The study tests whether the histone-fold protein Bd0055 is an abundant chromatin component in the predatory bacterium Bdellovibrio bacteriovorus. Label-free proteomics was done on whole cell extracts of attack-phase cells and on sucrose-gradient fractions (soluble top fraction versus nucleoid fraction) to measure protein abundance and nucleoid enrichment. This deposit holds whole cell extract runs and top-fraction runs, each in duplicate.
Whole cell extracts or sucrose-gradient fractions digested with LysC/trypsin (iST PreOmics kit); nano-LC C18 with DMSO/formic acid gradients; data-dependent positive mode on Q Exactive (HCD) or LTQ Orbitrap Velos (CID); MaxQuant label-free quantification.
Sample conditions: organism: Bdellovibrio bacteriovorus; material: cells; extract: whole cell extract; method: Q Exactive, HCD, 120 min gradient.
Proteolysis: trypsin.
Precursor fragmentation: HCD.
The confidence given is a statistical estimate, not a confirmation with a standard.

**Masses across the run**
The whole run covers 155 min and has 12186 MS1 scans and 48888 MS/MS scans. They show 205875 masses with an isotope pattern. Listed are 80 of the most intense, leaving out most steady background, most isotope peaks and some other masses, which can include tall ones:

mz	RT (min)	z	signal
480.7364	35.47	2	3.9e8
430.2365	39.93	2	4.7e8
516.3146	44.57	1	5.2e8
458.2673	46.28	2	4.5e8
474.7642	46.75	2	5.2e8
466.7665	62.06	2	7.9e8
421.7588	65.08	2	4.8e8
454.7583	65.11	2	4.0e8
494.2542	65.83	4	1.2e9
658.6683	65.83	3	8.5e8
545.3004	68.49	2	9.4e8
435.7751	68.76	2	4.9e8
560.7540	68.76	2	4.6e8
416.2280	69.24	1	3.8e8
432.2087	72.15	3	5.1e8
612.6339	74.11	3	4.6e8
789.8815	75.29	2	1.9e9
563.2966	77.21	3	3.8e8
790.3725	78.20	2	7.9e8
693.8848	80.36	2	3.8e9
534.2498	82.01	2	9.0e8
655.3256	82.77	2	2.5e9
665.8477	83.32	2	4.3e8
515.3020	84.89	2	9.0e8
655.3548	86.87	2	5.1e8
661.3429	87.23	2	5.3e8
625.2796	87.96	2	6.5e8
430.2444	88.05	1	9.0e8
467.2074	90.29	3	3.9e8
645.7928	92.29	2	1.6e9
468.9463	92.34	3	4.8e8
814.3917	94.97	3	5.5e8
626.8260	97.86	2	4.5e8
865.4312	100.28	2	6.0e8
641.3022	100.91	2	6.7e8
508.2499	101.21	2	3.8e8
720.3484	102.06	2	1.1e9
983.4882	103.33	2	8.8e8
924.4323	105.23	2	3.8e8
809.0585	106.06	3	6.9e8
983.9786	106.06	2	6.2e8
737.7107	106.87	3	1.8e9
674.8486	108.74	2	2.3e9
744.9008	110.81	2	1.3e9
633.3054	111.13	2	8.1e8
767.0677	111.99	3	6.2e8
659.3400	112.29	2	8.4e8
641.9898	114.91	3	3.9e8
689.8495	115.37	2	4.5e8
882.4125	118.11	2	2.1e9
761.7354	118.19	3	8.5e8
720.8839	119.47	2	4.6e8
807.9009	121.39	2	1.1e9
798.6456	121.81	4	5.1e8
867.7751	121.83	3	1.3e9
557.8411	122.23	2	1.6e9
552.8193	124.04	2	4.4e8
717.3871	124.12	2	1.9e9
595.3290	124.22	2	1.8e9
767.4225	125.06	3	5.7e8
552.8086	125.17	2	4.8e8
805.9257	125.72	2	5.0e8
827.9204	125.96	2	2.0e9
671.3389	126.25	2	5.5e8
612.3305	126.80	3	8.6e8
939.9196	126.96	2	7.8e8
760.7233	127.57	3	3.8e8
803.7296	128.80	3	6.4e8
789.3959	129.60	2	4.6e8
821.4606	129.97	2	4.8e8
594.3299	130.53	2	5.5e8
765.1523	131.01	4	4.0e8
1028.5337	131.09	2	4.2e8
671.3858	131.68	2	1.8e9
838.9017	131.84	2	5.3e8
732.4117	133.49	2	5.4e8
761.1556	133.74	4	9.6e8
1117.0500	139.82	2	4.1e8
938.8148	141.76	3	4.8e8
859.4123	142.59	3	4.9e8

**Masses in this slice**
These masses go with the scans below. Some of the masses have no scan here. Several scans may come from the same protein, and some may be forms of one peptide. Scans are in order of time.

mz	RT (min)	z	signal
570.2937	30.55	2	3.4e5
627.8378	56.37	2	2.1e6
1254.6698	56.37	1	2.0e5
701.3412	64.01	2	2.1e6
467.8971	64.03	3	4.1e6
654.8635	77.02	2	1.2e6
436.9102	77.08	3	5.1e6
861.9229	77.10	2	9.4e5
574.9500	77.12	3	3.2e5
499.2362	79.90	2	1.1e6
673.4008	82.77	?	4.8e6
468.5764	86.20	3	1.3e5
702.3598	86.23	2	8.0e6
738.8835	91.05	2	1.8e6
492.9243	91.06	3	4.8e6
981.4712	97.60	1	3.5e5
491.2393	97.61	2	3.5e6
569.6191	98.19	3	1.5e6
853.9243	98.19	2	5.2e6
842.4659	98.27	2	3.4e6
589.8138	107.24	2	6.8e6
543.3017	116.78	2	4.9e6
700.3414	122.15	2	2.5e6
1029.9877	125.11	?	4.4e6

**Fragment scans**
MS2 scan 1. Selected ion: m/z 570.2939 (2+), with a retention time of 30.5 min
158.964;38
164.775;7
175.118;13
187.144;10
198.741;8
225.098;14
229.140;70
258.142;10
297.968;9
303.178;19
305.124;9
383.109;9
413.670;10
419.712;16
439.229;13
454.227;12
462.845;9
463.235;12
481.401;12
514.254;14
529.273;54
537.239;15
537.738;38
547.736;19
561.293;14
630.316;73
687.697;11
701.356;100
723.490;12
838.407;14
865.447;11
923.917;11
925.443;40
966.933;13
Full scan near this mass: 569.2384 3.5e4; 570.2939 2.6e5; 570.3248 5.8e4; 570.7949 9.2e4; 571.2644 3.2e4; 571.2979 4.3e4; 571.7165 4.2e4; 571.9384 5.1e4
Fragment annotation: y1 +R = 175.12 | y2 +Q = 303.18 | y4 +PE = 529.27 | y5 +T = 630.32 | y6 +A = 701.36 | y7 +H = 838.41 | y7 2+ = 419.71 | y8 +S = 925.44 | y8 2+ = 463.24 | b4 = 439.23 | y8-H2O 2+ = 454.23 | a2 = 187.14 | precursor-H2O 2+ = 561.29 | int SH = 225.10
First choice: LTSHATPEQR [very strong]
Source protein: Coenzyme A biosynthesis bifunctional protein CoaBC (dfp, Q6MHI1)

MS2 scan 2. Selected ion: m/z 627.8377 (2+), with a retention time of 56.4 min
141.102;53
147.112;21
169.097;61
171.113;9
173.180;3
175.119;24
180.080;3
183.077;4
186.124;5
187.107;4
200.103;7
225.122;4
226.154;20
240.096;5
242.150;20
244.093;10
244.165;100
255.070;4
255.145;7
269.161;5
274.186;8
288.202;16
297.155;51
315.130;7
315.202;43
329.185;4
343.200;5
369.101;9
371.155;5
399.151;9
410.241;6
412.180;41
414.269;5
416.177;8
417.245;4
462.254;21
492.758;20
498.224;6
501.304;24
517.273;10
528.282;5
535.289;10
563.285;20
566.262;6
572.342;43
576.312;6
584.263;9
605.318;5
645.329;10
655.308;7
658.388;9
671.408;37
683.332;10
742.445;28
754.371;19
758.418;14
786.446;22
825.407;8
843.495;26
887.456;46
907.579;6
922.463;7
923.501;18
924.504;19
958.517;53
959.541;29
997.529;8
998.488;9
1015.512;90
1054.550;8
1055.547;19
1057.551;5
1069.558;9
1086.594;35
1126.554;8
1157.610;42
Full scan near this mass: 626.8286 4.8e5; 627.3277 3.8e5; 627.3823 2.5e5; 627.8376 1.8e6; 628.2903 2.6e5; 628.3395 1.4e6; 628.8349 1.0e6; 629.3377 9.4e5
Fragment annotation: y1 +K = 147.11 | y2 +P = 244.17 | y3 +A = 315.20 | y4 +V = 414.27 | y5 +S = 501.30 | y6 +A = 572.34 | y7 +V = 671.41 | y8 +A = 742.45 | y9 +T = 843.50 | y10 +D = 958.52 | y12 +AQ = 1157.61 | b2 +PA = 169.10 | b3 +Q = 297.16 | b4 +D = 412.18 | b6 +TA = 584.26 | b7 +V = 683.33 | b8 +A = 754.37 | y2-H2O = 226.15 | y11-NH3 = 1069.56 | b6-H2O = 566.26 | b10-H2O = 922.46 | a2 = 141.10 | a3 = 269.16 | int AV = 171.11 | int SV = 187.11 | int AQ = 200.10 | int AVA = 242.15 | int QD = 244.09 | int AQD = 315.13 | int AQDT = 416.18
First choice: PAQDTAVASVAPK [very strong]
Source protein: Coenzyme A biosynthesis bifunctional protein CoaBC (dfp, Q6MHI1)

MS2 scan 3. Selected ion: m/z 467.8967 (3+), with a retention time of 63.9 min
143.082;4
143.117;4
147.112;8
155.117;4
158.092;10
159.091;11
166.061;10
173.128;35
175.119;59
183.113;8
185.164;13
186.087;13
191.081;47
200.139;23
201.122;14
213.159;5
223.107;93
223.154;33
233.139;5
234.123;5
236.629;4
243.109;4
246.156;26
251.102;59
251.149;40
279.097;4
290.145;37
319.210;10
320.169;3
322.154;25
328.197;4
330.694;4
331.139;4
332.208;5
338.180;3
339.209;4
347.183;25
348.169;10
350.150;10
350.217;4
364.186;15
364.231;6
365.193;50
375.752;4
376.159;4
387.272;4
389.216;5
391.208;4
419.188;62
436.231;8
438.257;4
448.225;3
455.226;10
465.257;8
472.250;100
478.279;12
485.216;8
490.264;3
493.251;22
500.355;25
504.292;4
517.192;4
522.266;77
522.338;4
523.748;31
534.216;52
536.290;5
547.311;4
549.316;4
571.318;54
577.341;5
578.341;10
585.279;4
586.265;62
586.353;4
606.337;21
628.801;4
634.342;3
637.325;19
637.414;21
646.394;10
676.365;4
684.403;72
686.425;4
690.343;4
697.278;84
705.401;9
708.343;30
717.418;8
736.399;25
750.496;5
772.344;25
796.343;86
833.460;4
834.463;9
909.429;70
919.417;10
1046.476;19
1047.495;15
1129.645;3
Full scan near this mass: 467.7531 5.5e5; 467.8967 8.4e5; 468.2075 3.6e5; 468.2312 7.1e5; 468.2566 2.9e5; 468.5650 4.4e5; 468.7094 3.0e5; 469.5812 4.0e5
Fragment annotation: y1 +R = 175.12 | y2 +D = 290.15 | y3 +E = 419.19 | y4 +D = 534.22 | y5 +Y = 697.28 | y6 +V = 796.34 | y7 +I = 909.43 | y8 +H = 1046.48 | y8 2+ = 523.75 | b3 +GAN = 243.11 | b5 +IH = 493.25 | b6 +I = 606.34 | b7 +V = 705.40 | y1-NH3 = 158.09 | y4-NH3 = 517.19 | y10-NH3 2+ = 628.80 | b4-H2O = 338.18 | a5 = 465.26 | a6 = 578.34 | int HIV = 350.22 | int IHI = 364.23 | int NIH = 365.19 | int ANIH = 436.23 | int NIHI = 478.28
First choice: GANIHIVYDEDR [very strong]
Source protein: Thiol:disulfide interchange protein tlpA (resA, Q6MJ38)
Another precursor seems to contribute: SYIVPEAR (2+), giving y2 = 246.16 | b2 = 251.10 | b3 = 364.19 | y4 = 472.25 | y5 = 571.32 | y6 = 684.40

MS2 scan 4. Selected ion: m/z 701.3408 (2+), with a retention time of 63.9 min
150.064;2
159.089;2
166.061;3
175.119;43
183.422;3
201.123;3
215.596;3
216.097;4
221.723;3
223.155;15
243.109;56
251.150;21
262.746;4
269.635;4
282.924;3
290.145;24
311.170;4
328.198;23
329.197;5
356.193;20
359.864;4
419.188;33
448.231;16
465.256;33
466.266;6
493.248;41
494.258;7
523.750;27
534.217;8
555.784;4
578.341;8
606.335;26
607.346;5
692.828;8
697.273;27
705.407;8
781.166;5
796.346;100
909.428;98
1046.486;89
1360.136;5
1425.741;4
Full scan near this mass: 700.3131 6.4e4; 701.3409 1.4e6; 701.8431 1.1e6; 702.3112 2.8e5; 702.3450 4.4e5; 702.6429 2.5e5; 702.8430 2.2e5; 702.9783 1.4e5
The same neutral mass as scan 3, at another charge and at about the same time. Recurring here: that scan's y2, y3, y4, y5, y6, y7, y8 and y8 2+.
Fragment annotation: y1 +R = 175.12 | y2 +D = 290.15 | y3 +E = 419.19 | y4 +D = 534.22 | y5 +Y = 697.27 | y6 +V = 796.35 | y7 +I = 909.43 | y8 +H = 1046.49 | y8 2+ = 523.75 | b3 +GAN = 243.11 | b4 +I = 356.19 | b5 +H = 493.25 | b6 +I = 606.34 | b7 +V = 705.41 | a4 = 328.20 | a5 = 465.26 | a6 = 578.34 | precursor-NH3 2+ = 692.83 | int IH-CO = 223.16 | int IH = 251.15
First choice: GANIHIVYDEDR [very strong]
Source protein: Thiol:disulfide interchange protein tlpA (resA, Q6MJ38)

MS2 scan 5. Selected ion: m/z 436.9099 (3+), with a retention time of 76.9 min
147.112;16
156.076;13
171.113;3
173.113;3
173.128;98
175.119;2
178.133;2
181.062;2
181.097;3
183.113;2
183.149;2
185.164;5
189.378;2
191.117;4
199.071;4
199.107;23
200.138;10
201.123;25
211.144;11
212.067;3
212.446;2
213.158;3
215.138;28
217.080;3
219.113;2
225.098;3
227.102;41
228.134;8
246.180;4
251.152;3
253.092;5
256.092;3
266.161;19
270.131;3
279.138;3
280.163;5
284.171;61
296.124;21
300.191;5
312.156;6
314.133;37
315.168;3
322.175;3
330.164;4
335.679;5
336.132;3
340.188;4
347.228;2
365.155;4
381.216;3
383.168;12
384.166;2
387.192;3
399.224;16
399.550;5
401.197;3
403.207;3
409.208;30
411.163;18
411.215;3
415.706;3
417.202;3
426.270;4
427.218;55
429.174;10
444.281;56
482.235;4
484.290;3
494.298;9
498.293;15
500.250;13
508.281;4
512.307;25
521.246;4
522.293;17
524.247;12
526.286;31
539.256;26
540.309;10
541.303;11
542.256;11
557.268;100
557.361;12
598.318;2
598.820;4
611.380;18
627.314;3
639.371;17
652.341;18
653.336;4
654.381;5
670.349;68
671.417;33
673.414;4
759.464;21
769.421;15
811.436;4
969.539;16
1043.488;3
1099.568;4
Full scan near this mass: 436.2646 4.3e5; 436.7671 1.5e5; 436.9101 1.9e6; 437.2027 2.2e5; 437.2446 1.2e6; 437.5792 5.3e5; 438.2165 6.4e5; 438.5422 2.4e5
Fragment annotation: y1 +K = 147.11 | y2 +H = 284.17 | y4 +TD = 500.25 | y5 +G = 557.27 | y5 2+ = 279.14 | y6 +L = 670.35 | y6 2+ = 335.68 | y7 +V = 769.42 | y9 +SL = 969.54 | y11 2+ +PE = 598.32 | b2 +LP = 211.14 | b3 +E = 340.19 | b4 +S = 427.22 | b5 +L = 540.31 | b6 +V = 639.37 | y2-H2O = 266.16 | y4-H2O = 482.24 | y5-H2O = 539.26 | y5-H2O 2+ = 270.13 | y6-H2O = 652.34 | b3-H2O = 322.18 | b4-H2O = 409.21 | b5-H2O = 522.29 | a2 = 183.15 | a4 = 399.22 | a5 = 512.31 | a6 = 611.38 | int PES-H2O = 296.12 | int SLV = 300.19 | int ESL-H2O = 312.16 | int PES = 314.13 | int ESL = 330.16 | int GTDH = 411.16 | int PESLV = 526.29
First choice: LPESLVLGTDHK [very strong]
Source protein: Thiol:disulfide interchange protein tlpA (resA, Q6MJ38)

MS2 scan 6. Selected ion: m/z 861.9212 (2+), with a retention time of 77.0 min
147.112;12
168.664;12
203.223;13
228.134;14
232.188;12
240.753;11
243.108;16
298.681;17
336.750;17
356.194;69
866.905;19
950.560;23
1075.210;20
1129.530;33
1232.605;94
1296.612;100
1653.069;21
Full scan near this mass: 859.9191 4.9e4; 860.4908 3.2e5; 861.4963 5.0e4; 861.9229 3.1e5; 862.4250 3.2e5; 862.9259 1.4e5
Fragment annotation: y1 +K = 147.11 | y12 = 1296.61 | b2 +LN = 228.13 | b3 +Q = 356.19
First choice: LNQAPAGYATIEAM[Oxidation]EK [strong]
Source protein: Thiol:disulfide interchange protein tlpA (resA, Q6MJ38)

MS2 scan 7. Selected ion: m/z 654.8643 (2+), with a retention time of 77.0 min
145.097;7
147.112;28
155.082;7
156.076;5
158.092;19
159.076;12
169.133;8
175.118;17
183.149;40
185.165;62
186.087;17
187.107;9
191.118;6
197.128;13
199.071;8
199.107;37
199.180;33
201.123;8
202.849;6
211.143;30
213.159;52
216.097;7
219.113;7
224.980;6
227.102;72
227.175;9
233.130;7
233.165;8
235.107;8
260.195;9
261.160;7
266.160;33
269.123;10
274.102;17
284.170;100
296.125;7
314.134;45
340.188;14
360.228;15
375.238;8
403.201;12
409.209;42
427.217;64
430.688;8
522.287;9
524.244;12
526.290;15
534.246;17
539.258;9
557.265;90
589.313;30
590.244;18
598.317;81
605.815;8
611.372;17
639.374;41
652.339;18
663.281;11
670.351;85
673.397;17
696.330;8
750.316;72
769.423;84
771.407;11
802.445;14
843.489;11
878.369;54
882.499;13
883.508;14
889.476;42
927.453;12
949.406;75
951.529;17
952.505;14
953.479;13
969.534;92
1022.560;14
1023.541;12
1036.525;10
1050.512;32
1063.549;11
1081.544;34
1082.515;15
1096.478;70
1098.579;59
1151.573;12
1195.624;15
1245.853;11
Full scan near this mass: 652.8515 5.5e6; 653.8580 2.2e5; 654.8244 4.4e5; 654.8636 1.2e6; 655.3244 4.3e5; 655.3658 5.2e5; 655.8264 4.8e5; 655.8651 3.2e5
The same neutral mass as scan 5, at another charge and at about the same time. Recurring here: scan 5's b6, y1, y2, y5, y6, y7, y9 and y11 2+.
Fragment annotation: y1 +K = 147.11 | y2 +H = 284.17 | y5 +GTD = 557.27 | y6 +L = 670.35 | y7 +V = 769.42 | y8 +L = 882.50 | y9 +S = 969.53 | y10 +E = 1098.58 | y11 +P = 1195.62 | y11 2+ = 598.32 | b2 +LP = 211.14 | b3 +E = 340.19 | b4 +S = 427.22 | b6 +LV = 639.37 | y2-H2O = 266.16 | y5-H2O = 539.26 | y6-H2O = 652.34 | y9-H2O = 951.53 | y9-NH3 = 952.51 | y10-NH3 = 1081.54 | y11-H2O 2+ = 589.31 | b4-H2O = 409.21 | b5-H2O = 522.29 | a2 = 183.15 | a6 = 611.37 | int GT = 159.08 | int PE-CO = 199.11 | int SL = 201.12 | int PE = 227.10 | int GTD = 274.10 | int PES-H2O = 296.13 | int PES = 314.13 | y8 isotope = 883.51
First choice: LPESLVLGTDHK [very strong]
Source protein: Thiol:disulfide interchange protein tlpA (resA, Q6MJ38)
Another precursor seems to contribute: VLFAQSEMNNR (2+), giving y1 = 175.12 | b2 = 213.16 | b3 = 360.23 | y3 = 403.20 | y4 = 534.25 | y5 = 663.28 | y6 = 750.32 | y7 = 878.37 | y8 = 949.41 | y9 = 1096.48

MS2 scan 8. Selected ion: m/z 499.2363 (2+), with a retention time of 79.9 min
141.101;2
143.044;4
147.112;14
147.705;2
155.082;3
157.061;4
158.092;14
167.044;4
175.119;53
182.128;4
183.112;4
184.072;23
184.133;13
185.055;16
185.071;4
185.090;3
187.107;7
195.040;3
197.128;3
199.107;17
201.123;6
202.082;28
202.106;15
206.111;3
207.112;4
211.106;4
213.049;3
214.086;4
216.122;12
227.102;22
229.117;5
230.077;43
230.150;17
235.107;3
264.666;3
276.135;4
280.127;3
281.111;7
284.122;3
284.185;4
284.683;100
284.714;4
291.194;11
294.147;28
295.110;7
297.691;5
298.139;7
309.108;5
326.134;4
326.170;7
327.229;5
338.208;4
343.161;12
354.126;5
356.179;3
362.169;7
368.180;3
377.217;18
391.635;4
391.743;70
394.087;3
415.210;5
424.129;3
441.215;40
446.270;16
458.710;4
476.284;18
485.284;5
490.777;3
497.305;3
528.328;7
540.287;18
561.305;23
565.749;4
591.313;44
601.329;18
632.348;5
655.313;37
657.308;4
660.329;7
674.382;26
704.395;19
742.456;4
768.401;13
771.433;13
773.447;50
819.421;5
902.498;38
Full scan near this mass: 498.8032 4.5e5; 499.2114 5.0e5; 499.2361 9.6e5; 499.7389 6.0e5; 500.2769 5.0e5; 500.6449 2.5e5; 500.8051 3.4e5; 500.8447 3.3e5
Fragment annotation: y1 +K = 147.11 | y2 +M[Oxidation] = 294.15 | y3 +F = 441.22 | y4 +V = 540.29 | y5 +D = 655.31 | y6 +I = 768.40 | b2 +ND = 230.08 | b3 +I = 343.16 | y2-CH4SO = 230.15 | y2-H2O = 276.14 | y3-CH4SO = 377.22 | y4-CH4SO = 476.28 | y5-CH4SO = 591.31 | y6-CH4SO = 704.40 | y7-CH4SO = 819.42 | b2-NH3 = 213.05 | b3-NH3 = 326.13 | a2 = 202.08 | int DVF = 362.17
First choice: NDIDVFM[Oxidation]K [very strong]
Source protein: Thiol:disulfide interchange protein tlpA (resA, Q6MJ38)

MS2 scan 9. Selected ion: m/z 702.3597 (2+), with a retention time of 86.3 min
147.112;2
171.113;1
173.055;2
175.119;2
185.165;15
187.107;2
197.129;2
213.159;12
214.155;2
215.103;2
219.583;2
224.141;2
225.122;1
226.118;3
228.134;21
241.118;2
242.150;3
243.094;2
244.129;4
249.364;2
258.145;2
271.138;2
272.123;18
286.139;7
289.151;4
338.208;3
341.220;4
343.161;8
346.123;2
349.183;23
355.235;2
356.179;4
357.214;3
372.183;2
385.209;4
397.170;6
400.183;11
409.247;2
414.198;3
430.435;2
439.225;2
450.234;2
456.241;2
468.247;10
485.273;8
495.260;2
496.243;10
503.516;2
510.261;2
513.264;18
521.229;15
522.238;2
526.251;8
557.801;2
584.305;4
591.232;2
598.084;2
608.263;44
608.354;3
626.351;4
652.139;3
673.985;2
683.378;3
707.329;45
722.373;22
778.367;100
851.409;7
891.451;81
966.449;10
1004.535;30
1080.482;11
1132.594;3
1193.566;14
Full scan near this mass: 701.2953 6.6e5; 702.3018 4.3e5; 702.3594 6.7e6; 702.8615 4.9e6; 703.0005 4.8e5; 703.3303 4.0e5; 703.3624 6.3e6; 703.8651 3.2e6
Fragment annotation: y1 +R = 175.12 | y3 +SS = 349.18 | y5 +GD = 521.23 | y6 +S = 608.26 | y7 +V = 707.33 | y8 +A = 778.37 | y9 +I = 891.45 | y10 +L = 1004.54 | y11 +Q = 1132.59 | b2 +GD = 173.06 | b3 +V = 272.12 | b4 +Q = 400.18 | b5 +L = 513.26 | b6 +I = 626.35 | y6-NH3 = 591.23 | b5-H2O = 495.26 | b5-NH3 = 496.24 | a3 = 244.13 | a5 = 485.27 | int AV = 171.11 | int VS = 187.11 | int QL-CO = 214.16 | int DV = 215.10 | int VQ = 228.13 | int QL = 242.15 | int AVS = 258.15 | int VQL = 341.22 | int DVQ = 343.16 | int QLI = 355.24
First choice: GDVQLIAVSGDSSR [very strong]
Source protein: Thiol:disulfide interchange protein tlpA (resA, Q6MJ38)

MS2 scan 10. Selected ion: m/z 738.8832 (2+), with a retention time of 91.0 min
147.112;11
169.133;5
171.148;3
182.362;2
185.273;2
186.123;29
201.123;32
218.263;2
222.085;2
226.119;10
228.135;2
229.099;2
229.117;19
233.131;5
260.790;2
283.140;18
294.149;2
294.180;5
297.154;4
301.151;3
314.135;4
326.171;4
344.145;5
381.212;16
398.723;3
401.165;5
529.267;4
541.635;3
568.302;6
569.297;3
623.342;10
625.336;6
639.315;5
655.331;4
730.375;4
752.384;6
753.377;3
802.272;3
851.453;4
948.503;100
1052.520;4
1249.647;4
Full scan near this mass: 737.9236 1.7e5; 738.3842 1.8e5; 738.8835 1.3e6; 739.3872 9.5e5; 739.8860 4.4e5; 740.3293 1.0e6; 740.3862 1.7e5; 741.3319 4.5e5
Fragment annotation: y1 +K = 147.11 | y2 +F = 294.18 | y3 +S = 381.21 | y5 +LE = 623.34 | y6 +E = 752.38 | y7 +V = 851.45 | y8 +P = 948.50 | b2 +DL = 229.12 | b3 +D = 344.15 | b4 +G = 401.17 | b5 +K = 529.27 | a2 = 201.12 | precursor-NH3 2+ = 730.38 | int GK = 186.12 | int DGK = 301.15 | int PVE = 326.17 | int PVELES = 655.33
First choice: DLDGKPVELESFK [very strong]
Source protein: Thiol:disulfide interchange protein tlpA (resA, Q6MJ38)

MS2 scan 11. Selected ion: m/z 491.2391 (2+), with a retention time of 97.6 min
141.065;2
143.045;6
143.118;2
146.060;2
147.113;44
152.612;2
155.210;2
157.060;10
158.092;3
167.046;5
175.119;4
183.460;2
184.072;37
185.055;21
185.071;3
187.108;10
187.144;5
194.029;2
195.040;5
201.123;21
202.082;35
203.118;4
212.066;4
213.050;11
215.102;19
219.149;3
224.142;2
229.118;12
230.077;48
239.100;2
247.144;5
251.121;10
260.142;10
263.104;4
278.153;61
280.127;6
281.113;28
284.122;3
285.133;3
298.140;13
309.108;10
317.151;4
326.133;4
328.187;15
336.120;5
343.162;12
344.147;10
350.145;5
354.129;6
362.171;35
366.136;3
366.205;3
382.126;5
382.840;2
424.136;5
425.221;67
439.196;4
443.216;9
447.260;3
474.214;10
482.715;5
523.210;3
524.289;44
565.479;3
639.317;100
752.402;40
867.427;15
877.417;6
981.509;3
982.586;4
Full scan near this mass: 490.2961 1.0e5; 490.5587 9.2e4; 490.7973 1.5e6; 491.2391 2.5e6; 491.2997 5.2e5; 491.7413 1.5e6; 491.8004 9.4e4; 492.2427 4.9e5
Against scan 8, this peptide measures about 15.99 Da lighter. Recurring here: that scan's b2, b3 and y1. Shifted by that mass: scan 8's y2 to 278.15, y3 to 425.22, y4 to 524.29, y5 to 639.32, y6 to 752.40.
Fragment annotation: y1 +K = 147.11 | y2 +M = 278.15 | y3 +F = 425.22 | y4 +V = 524.29 | y5 +D = 639.32 | y6 +I = 752.40 | y7 +D = 867.43 | b2 +ND = 230.08 | b3 +I = 343.16 | y2-H2O = 260.14 | b2-H2O = 212.07 | b2-NH3 = 213.05 | b3-NH3 = 326.13 | a2 = 202.08 | int DV-CO = 187.11 | int DI-CO = 201.12 | int DV = 215.10 | int VF-CO = 219.15 | int DI = 229.12 | int VF = 247.14 | int IDV = 328.19 | int DID = 344.15 | int DVF = 362.17 | int DIDV = 443.22
First choice: NDIDVFMK [very strong]
Source protein: Thiol:disulfide interchange protein tlpA (resA, Q6MJ38)

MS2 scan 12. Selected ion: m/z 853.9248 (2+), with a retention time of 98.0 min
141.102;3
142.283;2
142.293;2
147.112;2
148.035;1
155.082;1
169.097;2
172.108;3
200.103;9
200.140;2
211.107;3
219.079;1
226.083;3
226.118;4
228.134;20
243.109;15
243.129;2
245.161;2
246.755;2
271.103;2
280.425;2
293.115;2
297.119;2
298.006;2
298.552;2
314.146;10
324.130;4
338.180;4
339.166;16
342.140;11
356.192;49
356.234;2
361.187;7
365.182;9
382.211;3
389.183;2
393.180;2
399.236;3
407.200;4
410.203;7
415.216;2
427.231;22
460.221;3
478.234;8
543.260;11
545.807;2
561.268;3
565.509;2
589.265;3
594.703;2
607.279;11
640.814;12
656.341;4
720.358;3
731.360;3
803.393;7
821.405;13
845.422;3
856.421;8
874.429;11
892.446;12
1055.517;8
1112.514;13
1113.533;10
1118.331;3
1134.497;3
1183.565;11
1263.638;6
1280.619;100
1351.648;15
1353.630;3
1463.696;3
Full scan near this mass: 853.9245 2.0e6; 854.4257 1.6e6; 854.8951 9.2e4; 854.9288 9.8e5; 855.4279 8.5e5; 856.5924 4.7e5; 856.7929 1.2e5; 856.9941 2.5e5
Compared with scan 6, the neutral mass is about 15.99 Da lighter. Recurring here: scan 6's b2, b3 and y1. Moved by the same mass: scan 6's y12 to 1280.62.
Fragment annotation: y1 +K = 147.11 | y3 +ME = 407.20 | y4 +A = 478.23 | y5 +E = 607.28 | y6 +I = 720.36 | y7 +T = 821.41 | y8 +A = 892.45 | y9 +Y = 1055.52 | y10 +G = 1112.51 | y11 +A = 1183.57 | y12 +P = 1280.62 | y12 2+ = 640.81 | y13 +A = 1351.65 | b2 +LN = 228.13 | b3 +Q = 356.19 | b4 +A = 427.23 | y3-H2O = 389.18 | y4-H2O = 460.22 | y5-H2O = 589.27 | y7-H2O = 803.39 | y8-H2O = 874.43 | y14-H2O 2+ = 731.36 | b2-NH3 = 211.11 | b3-H2O = 338.18 | b3-NH3 = 339.17 | b4-NH3 = 410.20 | a2 = 200.14 | a4 = 399.24 | precursor-NH3 2+ = 845.42 | int AP-CO = 141.10 | int AP = 169.10 | int QA-CO = 172.11 | int QA = 200.10 | int PAG = 226.12 | int NQ = 243.11 | int NQA = 314.15 | int ATIE = 415.22 | int PAGYAT = 561.27
First choice: LNQAPAGYATIEAMEK [very strong]
Source protein: Thiol:disulfide interchange protein tlpA (resA, Q6MJ38)

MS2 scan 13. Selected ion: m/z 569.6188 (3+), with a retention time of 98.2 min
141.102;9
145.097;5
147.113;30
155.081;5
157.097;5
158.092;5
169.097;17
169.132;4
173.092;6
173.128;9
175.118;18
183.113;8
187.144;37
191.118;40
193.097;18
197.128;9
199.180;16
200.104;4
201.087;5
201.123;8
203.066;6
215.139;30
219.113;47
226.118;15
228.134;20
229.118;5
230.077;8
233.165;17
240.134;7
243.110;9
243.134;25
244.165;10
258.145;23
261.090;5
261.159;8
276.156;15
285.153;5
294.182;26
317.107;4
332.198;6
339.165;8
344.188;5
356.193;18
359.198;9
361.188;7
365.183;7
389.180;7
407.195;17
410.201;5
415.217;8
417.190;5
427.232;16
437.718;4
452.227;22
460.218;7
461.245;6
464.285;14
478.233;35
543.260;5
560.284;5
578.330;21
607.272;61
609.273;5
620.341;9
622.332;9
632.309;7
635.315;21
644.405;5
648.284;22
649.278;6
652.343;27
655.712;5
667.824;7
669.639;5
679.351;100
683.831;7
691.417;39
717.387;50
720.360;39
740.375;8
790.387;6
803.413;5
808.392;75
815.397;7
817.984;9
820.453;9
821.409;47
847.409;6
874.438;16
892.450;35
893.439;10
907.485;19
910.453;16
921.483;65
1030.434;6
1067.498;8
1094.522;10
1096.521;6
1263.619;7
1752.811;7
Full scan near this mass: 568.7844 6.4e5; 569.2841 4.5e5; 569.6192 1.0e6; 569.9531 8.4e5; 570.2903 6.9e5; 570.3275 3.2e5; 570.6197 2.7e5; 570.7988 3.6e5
The same neutral mass as scan 12, at another charge and at about the same time. Recurring here: that scan's b4, y1, y3, y4, y5, y6, y7 and y8.
Fragment annotation: y1 +K = 147.11 | y2 +E = 276.16 | y3 +M = 407.20 | y4 +A = 478.23 | y5 +E = 607.27 | y6 +I = 720.36 | y7 +T = 821.41 | y8 +A = 892.45 | b2 +LN = 228.13 | b3 +Q = 356.19 | b4 +A = 427.23 | b7 +PAG = 652.34 | b8 +Y = 815.40 | y2-H2O = 258.15 | y4-H2O = 460.22 | y8-H2O = 874.44 | y8-H2O 2+ = 437.72 | y10-H2O = 1094.52 | y12-NH3 2+ = 632.31 | y13-NH3 2+ = 667.82 | b3-NH3 = 339.17 | b4-NH3 = 410.20 | b7-NH3 = 635.32 | int PAG = 226.12 | int APA = 240.13 | int PAGY = 389.18 | int ATIE = 415.22
First choice: LNQAPAGYATIEAMEK [very strong]
Source protein: Thiol:disulfide interchange protein tlpA (resA, Q6MJ38)

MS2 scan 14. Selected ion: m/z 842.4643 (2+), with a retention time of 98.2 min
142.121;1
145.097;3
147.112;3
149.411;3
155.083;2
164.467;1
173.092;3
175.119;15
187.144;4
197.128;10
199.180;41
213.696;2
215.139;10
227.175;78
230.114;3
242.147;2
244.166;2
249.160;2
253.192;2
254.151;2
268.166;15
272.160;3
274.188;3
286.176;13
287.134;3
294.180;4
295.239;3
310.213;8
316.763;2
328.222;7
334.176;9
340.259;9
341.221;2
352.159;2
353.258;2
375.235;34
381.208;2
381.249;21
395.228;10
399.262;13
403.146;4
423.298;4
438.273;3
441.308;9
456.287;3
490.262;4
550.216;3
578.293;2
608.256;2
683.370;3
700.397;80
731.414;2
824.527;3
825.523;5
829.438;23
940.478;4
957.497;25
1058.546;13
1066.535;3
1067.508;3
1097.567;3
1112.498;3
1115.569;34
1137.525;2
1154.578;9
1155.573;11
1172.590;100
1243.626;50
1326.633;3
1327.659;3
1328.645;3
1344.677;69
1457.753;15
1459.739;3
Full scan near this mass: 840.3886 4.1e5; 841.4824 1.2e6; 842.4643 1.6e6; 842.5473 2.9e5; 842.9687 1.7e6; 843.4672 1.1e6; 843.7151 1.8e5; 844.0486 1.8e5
Fragment annotation: y1 +R = 175.12 | y2 +V = 274.19 | y3 +T = 375.24 | y4 +D = 490.26 | y6 +PI = 700.40 | y7 +E = 829.44 | y8 +Q = 957.50 | y9 +T = 1058.55 | y10 +G = 1115.57 | y11 +G = 1172.59 | y12 +A = 1243.63 | y13 +T = 1344.68 | y14 +I = 1457.75 | b2 +IL = 227.18 | b3 +I = 340.26 | b4 +T = 441.31 | y6-NH3 = 683.37 | y8-NH3 = 940.48 | y10-H2O = 1097.57 | y11-H2O = 1154.58 | y11-NH3 = 1155.57 | y13-NH3 = 1327.66 | b4-H2O = 423.30 | a2 = 199.18 | int TA-CO = 145.10 | int TA-H2O = 155.08 | int TA = 173.09 | int IT-CO = 187.14 | int IT-H2O = 197.13 | int IT = 215.14 | int TQ = 230.11 | int ITA-H2O = 268.17 | int ITA = 286.18 | int GTQ = 287.13 | int LIT-H2O = 310.21 | int LIT = 328.22 | int LITA = 399.26
First choice: ILITAGGTQEPIDTVR [very strong]
Source protein: Coenzyme A biosynthesis bifunctional protein CoaBC (dfp, Q6MHI1)

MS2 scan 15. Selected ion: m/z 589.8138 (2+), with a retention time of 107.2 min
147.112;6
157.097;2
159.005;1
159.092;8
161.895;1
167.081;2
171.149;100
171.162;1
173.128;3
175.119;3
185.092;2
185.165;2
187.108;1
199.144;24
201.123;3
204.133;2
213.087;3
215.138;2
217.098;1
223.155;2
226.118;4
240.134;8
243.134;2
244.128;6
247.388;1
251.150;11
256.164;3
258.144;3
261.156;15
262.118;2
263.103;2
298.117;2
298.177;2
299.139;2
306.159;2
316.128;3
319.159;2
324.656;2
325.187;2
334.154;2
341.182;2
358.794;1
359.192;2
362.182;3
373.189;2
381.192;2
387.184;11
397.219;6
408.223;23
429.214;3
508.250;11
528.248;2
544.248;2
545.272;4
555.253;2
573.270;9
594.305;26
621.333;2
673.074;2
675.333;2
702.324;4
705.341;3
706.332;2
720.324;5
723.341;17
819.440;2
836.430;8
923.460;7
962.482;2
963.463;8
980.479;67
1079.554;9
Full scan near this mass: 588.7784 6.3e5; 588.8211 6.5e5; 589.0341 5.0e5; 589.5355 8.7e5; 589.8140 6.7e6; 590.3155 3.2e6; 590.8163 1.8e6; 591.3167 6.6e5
Fragment annotation: y1 +K = 147.11 | y2 +N = 261.16 | y3 +F = 408.22 | y4 +W = 594.31 | y5 +E = 723.34 | y5 2+ = 362.18 | y6 +I = 836.43 | y7 +S = 923.46 | y8 +G = 980.48 | y9 +V = 1079.55 | b2 +VV = 199.14 | b3 +G = 256.16 | y2-NH3 = 244.13 | y5-H2O = 705.34 | y8-H2O = 962.48 | y8-NH3 = 963.46 | b4-H2O = 325.19 | a2 = 171.15 | int VG = 157.10 | int SI-CO = 173.13 | int SI = 201.12 | int IE-CO = 215.14 | int GSI-H2O = 240.13 | int IE = 243.13 | int GSI = 258.14 | int FN = 262.12 | int EW-H2O = 298.12 | int WF-CO = 306.16 | int EW = 316.13 | int WF = 334.15 | int GSIE = 387.18 | int IEW = 429.21 | imm W = 159.09
First choice: VVGSIEWFNK [very strong]
Source protein: Thiol:disulfide interchange protein tlpA (resA, Q6MJ38)

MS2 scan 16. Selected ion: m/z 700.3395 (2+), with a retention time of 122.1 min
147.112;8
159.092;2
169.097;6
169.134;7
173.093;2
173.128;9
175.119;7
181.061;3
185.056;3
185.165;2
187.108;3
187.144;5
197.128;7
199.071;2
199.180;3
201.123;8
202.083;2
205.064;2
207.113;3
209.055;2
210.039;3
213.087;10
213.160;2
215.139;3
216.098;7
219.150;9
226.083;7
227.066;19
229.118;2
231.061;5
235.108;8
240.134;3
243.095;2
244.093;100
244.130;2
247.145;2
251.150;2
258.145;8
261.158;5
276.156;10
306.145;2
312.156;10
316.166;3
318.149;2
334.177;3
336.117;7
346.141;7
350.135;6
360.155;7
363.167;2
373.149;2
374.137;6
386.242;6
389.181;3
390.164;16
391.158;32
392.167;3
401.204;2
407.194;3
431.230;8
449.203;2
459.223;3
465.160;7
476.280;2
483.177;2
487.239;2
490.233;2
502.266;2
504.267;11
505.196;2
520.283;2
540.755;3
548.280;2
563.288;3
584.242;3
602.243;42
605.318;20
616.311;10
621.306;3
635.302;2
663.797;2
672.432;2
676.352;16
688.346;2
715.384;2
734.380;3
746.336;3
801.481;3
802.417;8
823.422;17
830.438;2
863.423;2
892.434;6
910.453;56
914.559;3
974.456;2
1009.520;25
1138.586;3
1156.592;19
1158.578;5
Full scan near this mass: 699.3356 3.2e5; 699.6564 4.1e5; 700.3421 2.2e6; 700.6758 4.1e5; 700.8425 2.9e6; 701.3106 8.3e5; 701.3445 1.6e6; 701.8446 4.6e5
Fragment annotation: y1 +K = 147.11 | y2 +E = 276.16 | y4 +LD = 504.27 | y5 +T = 605.32 | y6 +A = 676.35 | y7 +F = 823.42 | y8 +S = 910.45 | y9 +V = 1009.52 | y10 +F = 1156.59 | b2 +DQ = 244.09 | b3 +F = 391.16 | b4 +V = 490.23 | y2-H2O = 258.15 | y4-NH3 = 487.24 | y8-H2O = 892.43 | y10-H2O = 1138.59 | b2-H2O = 226.08 | b2-NH3 = 227.07 | b3-H2O = 373.15 | b3-NH3 = 374.14 | a2 = 216.10 | a3 = 363.17 | int VS-H2O = 169.10 | int AT = 173.09 | int VS = 187.11 | int TL-CO = 187.14 | int TL-H2O = 197.13 | int LD-CO = 201.12 | int SF-CO = 207.11 | int TL = 215.14 | int FV-CO = 219.15 | int LD = 229.12 | int SF = 235.11 | int FV = 247.15 | int SFA = 306.15 | int FVS-H2O = 316.17 | int FVS = 334.18 | int ATLD = 401.20 | int SFAT = 407.19
First choice: DQFVSFATLDEK [very strong]
Source protein: Coenzyme A biosynthesis bifunctional protein CoaBC (dfp, Q6MHI1)

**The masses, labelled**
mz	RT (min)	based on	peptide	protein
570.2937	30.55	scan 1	LTSHATPEQR	dfp
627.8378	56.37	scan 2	PAQDTAVASVAPK	dfp
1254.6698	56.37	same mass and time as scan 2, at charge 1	PAQDTAVASVAPK	dfp
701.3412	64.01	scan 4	GANIHIVYDEDR	resA
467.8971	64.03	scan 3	GANIHIVYDEDR	resA
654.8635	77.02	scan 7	LPESLVLGTDHK	resA
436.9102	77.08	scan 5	LPESLVLGTDHK	resA
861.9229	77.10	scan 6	LNQAPAGYATIEAM[Oxidation]EK	resA
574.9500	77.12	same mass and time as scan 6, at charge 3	LNQAPAGYATIEAM[Oxidation]EK	resA
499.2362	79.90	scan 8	NDIDVFM[Oxidation]K	resA
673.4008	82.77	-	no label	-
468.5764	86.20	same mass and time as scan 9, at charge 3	GDVQLIAVSGDSSR	resA
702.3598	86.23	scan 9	GDVQLIAVSGDSSR	resA
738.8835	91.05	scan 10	DLDGKPVELESFK	resA
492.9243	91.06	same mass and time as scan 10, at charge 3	DLDGKPVELESFK	resA
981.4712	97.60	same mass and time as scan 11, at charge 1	NDIDVFMK	resA
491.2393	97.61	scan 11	NDIDVFMK	resA
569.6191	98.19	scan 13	LNQAPAGYATIEAMEK	resA
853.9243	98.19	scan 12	LNQAPAGYATIEAMEK	resA
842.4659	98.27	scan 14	ILITAGGTQEPIDTVR	dfp
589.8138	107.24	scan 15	VVGSIEWFNK	resA
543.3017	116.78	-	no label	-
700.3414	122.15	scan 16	DQFVSFATLDEK	dfp
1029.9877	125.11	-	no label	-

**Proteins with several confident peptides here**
- Scans 1, 2, 14 and 16: 4 peptides of Coenzyme A biosynthesis bifunctional protein CoaBC (dfp, Q6MHI1). These scans cover residues 173-185, 194-209, 252-263 and 342-351 of its 415 residues.
- Scans 3, 4, 5, 6, 7, 8, 9, 10, 11, 12, 13 and 15: 7 peptides of Thiol:disulfide interchange protein tlpA (resA, Q6MJ38). These scans cover residues 37-52, 62-74, 106-127, 134-145, 156-167 and 172-181 of its 197 residues.